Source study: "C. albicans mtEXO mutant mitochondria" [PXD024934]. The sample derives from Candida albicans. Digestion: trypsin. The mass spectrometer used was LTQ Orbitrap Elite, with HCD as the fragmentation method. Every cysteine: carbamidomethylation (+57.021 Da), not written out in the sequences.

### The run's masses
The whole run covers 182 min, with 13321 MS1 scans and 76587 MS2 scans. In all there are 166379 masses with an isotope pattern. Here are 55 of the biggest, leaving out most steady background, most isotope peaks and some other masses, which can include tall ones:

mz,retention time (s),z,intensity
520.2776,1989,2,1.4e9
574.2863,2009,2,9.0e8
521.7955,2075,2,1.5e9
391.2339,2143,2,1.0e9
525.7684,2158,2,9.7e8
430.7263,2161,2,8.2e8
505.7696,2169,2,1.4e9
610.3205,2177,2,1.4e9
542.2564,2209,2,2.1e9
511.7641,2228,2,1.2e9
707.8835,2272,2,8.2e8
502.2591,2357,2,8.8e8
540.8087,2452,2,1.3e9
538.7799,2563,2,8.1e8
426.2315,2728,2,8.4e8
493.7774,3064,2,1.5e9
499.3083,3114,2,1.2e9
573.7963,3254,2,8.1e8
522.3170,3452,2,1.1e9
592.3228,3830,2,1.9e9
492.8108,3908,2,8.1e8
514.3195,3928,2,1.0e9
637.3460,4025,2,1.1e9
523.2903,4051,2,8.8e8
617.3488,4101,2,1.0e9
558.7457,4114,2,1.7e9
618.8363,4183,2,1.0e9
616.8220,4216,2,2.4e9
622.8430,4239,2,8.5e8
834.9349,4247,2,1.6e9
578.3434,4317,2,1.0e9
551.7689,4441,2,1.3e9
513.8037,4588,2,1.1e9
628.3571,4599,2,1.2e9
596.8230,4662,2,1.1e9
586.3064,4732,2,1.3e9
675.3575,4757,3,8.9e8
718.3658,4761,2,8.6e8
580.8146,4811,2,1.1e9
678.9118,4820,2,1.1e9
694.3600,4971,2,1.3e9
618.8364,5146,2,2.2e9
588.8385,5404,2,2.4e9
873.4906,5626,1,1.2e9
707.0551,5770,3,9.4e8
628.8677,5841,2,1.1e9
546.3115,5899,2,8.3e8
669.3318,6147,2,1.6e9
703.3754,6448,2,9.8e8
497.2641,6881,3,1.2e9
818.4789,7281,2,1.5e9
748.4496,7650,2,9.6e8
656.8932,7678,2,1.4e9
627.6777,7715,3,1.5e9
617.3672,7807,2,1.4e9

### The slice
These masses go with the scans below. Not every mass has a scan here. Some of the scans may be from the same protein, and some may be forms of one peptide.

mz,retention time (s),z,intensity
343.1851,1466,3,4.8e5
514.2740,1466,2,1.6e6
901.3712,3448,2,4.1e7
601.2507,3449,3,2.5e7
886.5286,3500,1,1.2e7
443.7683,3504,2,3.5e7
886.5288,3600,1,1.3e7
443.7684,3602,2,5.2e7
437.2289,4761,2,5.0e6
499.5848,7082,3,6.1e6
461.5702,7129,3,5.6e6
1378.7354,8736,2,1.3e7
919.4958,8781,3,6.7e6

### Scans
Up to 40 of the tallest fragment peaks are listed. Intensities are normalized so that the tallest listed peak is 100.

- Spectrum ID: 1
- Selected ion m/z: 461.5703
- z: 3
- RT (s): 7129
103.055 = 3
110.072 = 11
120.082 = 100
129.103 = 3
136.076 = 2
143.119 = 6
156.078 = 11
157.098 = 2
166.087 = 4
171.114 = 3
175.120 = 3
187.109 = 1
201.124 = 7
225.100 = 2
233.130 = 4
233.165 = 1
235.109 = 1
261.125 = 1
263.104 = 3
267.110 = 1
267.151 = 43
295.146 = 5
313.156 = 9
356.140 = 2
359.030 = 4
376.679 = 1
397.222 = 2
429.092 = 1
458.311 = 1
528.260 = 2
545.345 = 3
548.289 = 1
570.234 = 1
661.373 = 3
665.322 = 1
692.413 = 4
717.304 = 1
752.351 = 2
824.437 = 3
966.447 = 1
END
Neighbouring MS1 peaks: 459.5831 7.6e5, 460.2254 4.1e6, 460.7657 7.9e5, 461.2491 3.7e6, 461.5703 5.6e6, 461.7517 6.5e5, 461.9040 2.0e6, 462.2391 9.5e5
Candidates:
#1 VGLFDVSHMLQH (confidence 95%)
Source protein: Aminomethyltransferase (GCV1, A0A1D8PPW9)
Peak annotations: 110.072 (Imm-H), 120.082 (Imm-F), 129.103 (a2), 143.119 (int(GL-CO)), 156.078 (y1), 157.098 (b2), 171.114 (int(GL)), 187.109 (int(VS)), 225.100 (int(SH)), 235.109 (int(FD-CO)), 263.104 (int(FD)), 267.110 (y2-NH3), 356.140 (int(SHM)), 376.679 (y6^2), 397.222 (y3), 528.260 (y4), 665.322 (y5), 752.351 (y6), 966.447 (y8)

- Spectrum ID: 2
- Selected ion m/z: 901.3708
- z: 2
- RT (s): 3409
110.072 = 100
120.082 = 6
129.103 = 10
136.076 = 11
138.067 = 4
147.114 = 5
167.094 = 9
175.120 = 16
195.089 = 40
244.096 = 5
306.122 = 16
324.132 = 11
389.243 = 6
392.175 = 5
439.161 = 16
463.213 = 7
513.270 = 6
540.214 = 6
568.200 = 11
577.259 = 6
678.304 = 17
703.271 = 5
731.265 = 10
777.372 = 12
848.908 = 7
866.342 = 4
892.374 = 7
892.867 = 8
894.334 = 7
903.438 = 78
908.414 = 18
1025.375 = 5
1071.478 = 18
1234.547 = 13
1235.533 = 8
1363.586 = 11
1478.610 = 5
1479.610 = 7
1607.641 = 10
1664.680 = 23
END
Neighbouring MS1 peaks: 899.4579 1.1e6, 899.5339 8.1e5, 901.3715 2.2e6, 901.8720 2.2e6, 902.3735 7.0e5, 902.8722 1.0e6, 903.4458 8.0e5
Candidates:
#1 HGEDEYYMVTNAGCR (confidence 99%)
Source protein: Aminomethyltransferase (GCV1, A0A1D8PPW9)
Peak annotations: 110.072 (Imm-H), 136.076 (Imm-Y), 167.094 (a2), 175.120 (y1), 195.089 (b2), 306.122 (b3-H2O), 324.132 (b3), 392.175 (y3), 439.161 (b4), 463.213 (y4), 568.200 (b5), 577.259 (y5), 678.304 (y6), 703.271 (a6), 731.265 (b6), 777.372 (y7), 866.342 (a7), 892.374 (parent-H2O^2), 892.867 (parent-NH3^2), 894.334 (b7), 908.414 (y8), 1025.375 (b8), 1071.478 (y9), 1234.547 (y10), 1363.586 (y11), 1478.610 (y12), 1479.610 (y12 isotope), 1664.680 (y14)

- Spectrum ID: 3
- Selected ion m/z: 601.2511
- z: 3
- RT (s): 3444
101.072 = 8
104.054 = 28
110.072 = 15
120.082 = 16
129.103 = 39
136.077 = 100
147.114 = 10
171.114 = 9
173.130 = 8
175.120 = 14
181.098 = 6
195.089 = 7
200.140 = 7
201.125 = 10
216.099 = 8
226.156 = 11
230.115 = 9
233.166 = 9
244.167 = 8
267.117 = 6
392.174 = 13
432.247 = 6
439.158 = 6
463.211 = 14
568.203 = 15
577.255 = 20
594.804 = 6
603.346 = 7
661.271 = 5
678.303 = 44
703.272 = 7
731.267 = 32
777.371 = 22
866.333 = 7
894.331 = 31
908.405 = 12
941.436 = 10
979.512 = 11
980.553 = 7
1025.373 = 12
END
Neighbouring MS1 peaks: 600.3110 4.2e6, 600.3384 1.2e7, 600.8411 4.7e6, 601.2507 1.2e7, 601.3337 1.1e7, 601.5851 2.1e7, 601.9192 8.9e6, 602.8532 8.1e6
The same neutral mass as scan 2, at another charge. The peaks in common include scan 2's b8, y1, y3, y4, y5, y6, y7 and y8.
Candidates:
#1 HGEDEYYMVTNAGCR (confidence 99%)
Source protein: Aminomethyltransferase (GCV1, A0A1D8PPW9)
Peak annotations: 104.054 (Imm-M), 110.072 (Imm-H), 136.077 (Imm-Y), 173.130 (int(VT-CO)), 175.120 (y1), 195.089 (b2), 201.125 (int(VT)), 216.099 (int(TN)), 392.174 (y3), 439.158 (b4), 463.211 (y4), 568.203 (b5), 577.255 (y5), 661.271 (y6-NH3), 678.303 (y6), 703.272 (a6), 731.267 (b6), 777.371 (y7), 866.333 (a7), 894.331 (b7), 908.405 (y8), 1025.373 (b8)

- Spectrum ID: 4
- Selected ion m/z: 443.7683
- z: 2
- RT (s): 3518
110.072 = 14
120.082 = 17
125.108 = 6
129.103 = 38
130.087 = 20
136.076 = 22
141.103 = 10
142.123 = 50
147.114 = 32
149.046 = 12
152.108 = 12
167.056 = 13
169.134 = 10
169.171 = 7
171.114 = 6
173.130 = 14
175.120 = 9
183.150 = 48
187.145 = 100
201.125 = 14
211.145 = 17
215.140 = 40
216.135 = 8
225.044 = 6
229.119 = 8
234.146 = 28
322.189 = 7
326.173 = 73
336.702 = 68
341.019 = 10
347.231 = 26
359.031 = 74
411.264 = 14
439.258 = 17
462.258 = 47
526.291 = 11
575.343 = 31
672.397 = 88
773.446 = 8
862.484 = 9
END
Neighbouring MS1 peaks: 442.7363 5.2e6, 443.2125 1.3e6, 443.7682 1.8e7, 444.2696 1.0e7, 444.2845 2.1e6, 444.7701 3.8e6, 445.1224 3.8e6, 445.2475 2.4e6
Candidates:
#1 ITPIDLSK (confidence 99%)
Source protein: Aminomethyltransferase (GCV1, A0A1D8PPW9)
Peak annotations: 129.103 (y1-H2O), 130.087 (y1-NH3), 147.114 (y1), 173.130 (int(LS-CO)), 183.150 (int(PI-CO)), 187.145 (a2), 201.125 (int(LS)), 211.145 (int(PI)), 215.140 (b2), 216.135 (y2-H2O), 229.119 (int(ID)), 234.146 (y2), 326.173 (int(PID)), 336.702 (y6^2), 347.231 (y3), 439.258 (int(PIDL)), 462.258 (y4), 526.291 (int(PIDLS)), 575.343 (y5), 672.397 (y6), 773.446 (y7)

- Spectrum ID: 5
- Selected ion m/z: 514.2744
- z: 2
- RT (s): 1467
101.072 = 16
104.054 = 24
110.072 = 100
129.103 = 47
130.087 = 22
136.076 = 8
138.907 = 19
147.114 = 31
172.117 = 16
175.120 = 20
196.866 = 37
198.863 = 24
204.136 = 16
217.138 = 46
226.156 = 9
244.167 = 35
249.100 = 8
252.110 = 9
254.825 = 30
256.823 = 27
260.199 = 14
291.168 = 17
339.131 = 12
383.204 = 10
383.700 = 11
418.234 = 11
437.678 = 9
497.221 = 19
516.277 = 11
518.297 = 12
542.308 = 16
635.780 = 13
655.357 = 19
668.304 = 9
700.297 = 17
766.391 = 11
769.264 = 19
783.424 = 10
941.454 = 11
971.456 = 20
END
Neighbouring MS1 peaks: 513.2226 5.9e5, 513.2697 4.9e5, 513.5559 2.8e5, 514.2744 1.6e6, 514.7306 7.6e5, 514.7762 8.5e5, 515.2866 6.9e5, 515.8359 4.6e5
Candidates:
#1 MLQHNISGK (confidence 99%)
Source protein: Aminomethyltransferase (GCV1, A0A1D8PPW9)
Peak annotations: 101.072 (Imm-Q), 104.054 (Imm-M), 110.072 (Imm-H), 129.103 (y1-H2O), 130.087 (y1-NH3), 147.114 (y1), 204.136 (y2), 217.138 (a2), 252.110 (int(HN)), 291.168 (y3), 383.204 (y7-H2O^2), 383.700 (y7-NH3^2), 518.297 (y5), 655.357 (y6), 766.391 (y7-NH3)

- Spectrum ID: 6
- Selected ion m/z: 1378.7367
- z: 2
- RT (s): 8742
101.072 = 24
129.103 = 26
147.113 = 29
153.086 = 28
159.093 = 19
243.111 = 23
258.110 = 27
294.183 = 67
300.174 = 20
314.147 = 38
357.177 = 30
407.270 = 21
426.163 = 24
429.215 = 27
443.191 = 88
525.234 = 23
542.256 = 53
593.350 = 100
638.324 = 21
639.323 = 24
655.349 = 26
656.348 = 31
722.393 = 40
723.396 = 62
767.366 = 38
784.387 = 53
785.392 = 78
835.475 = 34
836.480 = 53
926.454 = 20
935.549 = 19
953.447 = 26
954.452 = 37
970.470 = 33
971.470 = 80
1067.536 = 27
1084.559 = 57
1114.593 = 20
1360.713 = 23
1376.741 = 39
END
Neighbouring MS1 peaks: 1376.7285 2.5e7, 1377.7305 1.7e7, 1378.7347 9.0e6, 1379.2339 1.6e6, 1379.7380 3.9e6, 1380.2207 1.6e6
Candidates:
#1 LPVNTSSLSVLLNNNGGVIDDCIITK (confidence 60%)
Source protein: Aminomethyltransferase (GCV1, A0A1D8PPW9), if the peptide is right
Peak annotations: 129.103 (y1-H2O), 147.113 (y1)

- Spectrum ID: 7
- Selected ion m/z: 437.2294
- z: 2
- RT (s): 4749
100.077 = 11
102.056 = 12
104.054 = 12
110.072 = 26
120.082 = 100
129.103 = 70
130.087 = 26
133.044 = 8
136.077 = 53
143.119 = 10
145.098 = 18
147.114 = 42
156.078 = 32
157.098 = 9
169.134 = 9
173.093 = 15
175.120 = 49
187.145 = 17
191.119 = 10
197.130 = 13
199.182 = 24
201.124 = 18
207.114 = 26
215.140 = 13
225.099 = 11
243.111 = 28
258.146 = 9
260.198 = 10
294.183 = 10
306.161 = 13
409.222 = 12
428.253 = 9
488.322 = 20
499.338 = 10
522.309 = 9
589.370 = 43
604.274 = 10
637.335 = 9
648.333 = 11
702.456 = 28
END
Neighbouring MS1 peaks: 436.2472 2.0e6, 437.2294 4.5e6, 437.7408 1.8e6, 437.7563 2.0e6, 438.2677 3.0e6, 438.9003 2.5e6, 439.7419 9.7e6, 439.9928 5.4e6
Compared with scan 1, this peptide measures about 509.24 Da lighter. Shared peaks include that scan's b2 and y1. Moved by the same mass: scan 1's y6 to 243.111 (y2 here).
Candidates:
#1 VGLFDVSH (confidence 60%)
Source protein: Aminomethyltransferase (GCV1, A0A1D8PPW9), if the peptide is right
Peak annotations: 110.072 (Imm-H), 120.082 (Imm-F), 129.103 (a2), 156.078 (y1), 157.098 (b2), 225.099 (y2-H2O), 243.111 (y2), 604.274 (y5)

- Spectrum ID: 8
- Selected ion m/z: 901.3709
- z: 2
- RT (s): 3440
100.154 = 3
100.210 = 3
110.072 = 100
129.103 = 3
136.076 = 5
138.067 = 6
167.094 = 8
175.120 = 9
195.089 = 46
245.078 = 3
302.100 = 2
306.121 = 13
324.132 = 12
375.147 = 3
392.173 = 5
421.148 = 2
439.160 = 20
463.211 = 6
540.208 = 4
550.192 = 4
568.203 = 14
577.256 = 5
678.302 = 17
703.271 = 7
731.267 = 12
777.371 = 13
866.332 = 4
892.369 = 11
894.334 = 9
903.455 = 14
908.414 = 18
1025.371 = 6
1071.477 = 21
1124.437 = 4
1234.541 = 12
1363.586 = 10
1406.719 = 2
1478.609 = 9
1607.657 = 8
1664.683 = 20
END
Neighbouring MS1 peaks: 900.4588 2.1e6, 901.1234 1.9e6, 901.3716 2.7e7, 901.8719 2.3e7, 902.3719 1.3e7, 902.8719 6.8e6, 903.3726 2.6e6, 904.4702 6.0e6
Same precursor as scan 2. The peaks in common include scan 2's y6, y7, y8, y9, y10, y11, y12 and y14.
Candidates:
#1 HGEDEYYMVTNAGCR (confidence 99%)
Source protein: Aminomethyltransferase (GCV1, A0A1D8PPW9)
Peak annotations: 110.072 (Imm-H), 136.076 (Imm-Y), 167.094 (a2), 175.120 (y1), 195.089 (b2), 245.078 (int(ED)), 302.100 (int(GED)), 306.121 (b3-H2O), 324.132 (b3), 375.147 (y3-NH3), 392.173 (y3), 421.148 (b4-H2O), 439.160 (b4), 463.211 (y4), 540.208 (a5), 550.192 (b5-H2O), 568.203 (b5), 577.256 (y5), 678.302 (y6), 703.271 (a6), 731.267 (b6), 777.371 (y7), 866.332 (a7), 892.369 (parent-H2O^2), 894.334 (b7), 908.414 (y8), 1025.371 (b8), 1071.477 (y9), 1124.437 (b9), 1234.541 (y10), 1363.586 (y11), 1478.609 (y12), 1607.657 (y13), 1664.683 (y14)

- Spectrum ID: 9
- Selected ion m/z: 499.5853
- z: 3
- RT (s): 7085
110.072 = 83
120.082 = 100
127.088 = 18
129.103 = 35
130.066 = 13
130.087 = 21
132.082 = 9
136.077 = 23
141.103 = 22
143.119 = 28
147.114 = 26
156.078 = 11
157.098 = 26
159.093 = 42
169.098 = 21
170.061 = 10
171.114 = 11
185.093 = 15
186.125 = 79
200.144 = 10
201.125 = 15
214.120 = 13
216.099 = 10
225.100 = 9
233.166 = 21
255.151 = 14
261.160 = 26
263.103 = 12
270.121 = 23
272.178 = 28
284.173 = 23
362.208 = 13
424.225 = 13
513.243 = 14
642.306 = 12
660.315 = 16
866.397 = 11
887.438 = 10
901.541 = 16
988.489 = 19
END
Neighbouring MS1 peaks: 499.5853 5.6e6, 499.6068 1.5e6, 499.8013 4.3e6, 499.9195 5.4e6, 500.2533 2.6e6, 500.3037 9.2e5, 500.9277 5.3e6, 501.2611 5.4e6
Against scan 1, this peptide measures about 114.05 Da heavier. The peaks in common include that scan's b2. Shifted by that mass: that scan's y1 to 270.121 (y2 here), y4 to 642.306 (y5 here), y6 to 866.397 (y7 here).
Candidates:
#1 VGLFDVSHMLQHN (confidence 60%)
Source protein: Aminomethyltransferase (GCV1, A0A1D8PPW9), if the peptide is right
Peak annotations: 110.072 (Imm-H), 120.082 (Imm-F), 129.103 (a2), 157.098 (b2), 270.121 (y2), 642.306 (y5), 866.397 (y7)

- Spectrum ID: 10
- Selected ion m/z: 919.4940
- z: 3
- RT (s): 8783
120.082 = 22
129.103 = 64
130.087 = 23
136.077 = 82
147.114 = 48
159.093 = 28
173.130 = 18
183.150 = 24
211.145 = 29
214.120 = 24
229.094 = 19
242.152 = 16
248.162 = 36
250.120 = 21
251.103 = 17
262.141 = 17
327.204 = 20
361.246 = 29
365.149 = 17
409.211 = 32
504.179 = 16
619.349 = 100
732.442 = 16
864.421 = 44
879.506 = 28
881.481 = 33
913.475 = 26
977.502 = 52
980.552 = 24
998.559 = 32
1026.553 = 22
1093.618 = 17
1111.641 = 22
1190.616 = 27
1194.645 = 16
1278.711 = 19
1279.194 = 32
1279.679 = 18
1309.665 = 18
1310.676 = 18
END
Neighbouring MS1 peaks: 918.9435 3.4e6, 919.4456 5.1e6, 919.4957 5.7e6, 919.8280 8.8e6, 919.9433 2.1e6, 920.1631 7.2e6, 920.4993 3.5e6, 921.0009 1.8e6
Candidates:
#1 LPVNTSSLSVLLNNNGGVIDDCIITK (confidence 90%)
Source protein: Aminomethyltransferase (GCV1, A0A1D8PPW9)
Peak annotations: 129.103 (y1-H2O), 130.087 (y1-NH3), 147.114 (y1), 183.150 (a2), 211.145 (b2), 214.120 (int(GGV)), 229.094 (int(NGG)), 248.162 (y2), 327.204 (int(GGVI)), 361.246 (y3), 504.179 (int(IDDC)), 864.421 (y7), 881.481 (b9-H2O), 977.502 (y8), 980.552 (b10-H2O), 998.559 (b10), 1111.641 (b11), 1190.616 (y11)

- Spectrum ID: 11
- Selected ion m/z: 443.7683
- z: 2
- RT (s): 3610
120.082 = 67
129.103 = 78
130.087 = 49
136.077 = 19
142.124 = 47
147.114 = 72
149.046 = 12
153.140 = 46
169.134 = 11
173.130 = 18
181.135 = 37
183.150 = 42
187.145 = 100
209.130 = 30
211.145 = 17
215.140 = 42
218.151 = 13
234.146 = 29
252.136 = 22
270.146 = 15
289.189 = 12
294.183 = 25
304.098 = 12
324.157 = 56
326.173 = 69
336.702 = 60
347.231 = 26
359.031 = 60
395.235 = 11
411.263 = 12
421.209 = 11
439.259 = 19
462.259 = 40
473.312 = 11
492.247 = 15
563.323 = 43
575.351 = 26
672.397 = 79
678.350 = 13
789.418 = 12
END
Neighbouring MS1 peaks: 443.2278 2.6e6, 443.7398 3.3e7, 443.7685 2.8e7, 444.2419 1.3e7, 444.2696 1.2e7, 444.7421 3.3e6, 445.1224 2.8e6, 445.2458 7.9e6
Same precursor as scan 4, but 2 min later. Shared peaks include scan 4's b2, y1, y2, y3, y4, y6 and y6^2.
Candidates:
#1 ITPIDLSK (confidence 99%)
Source protein: Aminomethyltransferase (GCV1, A0A1D8PPW9)
Peak annotations: 129.103 (y1-H2O), 130.087 (y1-NH3), 147.114 (y1), 187.145 (a2), 215.140 (b2), 234.146 (y2), 294.183 (b3-H2O), 326.173 (int(PID)), 336.702 (y6^2), 347.231 (y3), 439.259 (int(PIDL)), 462.259 (y4), 672.397 (y6)

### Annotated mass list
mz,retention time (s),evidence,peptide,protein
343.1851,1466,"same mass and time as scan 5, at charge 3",MLQHNISGK,GCV1
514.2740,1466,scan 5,MLQHNISGK,GCV1
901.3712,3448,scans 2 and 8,HGEDEYYMVTNAGCR,GCV1
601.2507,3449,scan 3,HGEDEYYMVTNAGCR,GCV1
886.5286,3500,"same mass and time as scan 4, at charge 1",ITPIDLSK,GCV1
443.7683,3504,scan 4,ITPIDLSK,GCV1
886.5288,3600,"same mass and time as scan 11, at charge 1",ITPIDLSK,GCV1
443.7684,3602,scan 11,ITPIDLSK,GCV1
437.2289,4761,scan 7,VGLFDVSH (uncertain),"GCV1, if the peptide is right"
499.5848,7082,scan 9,VGLFDVSHMLQHN (uncertain),"GCV1, if the peptide is right"
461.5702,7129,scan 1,VGLFDVSHMLQH,GCV1
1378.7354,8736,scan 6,LPVNTSSLSVLLNNNGGVIDDCIITK (uncertain),"GCV1, if the peptide is right"
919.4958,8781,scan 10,LPVNTSSLSVLLNNNGGVIDDCIITK,GCV1

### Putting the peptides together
- Scans 1, 2, 3, 4, 5, 8, 10 and 11: 5 peptides of Aminomethyltransferase (GCV1, A0A1D8PPW9). These scans cover residues 60-76 and 85-133 of its 394 residues. Scans 6, 7 and 9 may belong here too.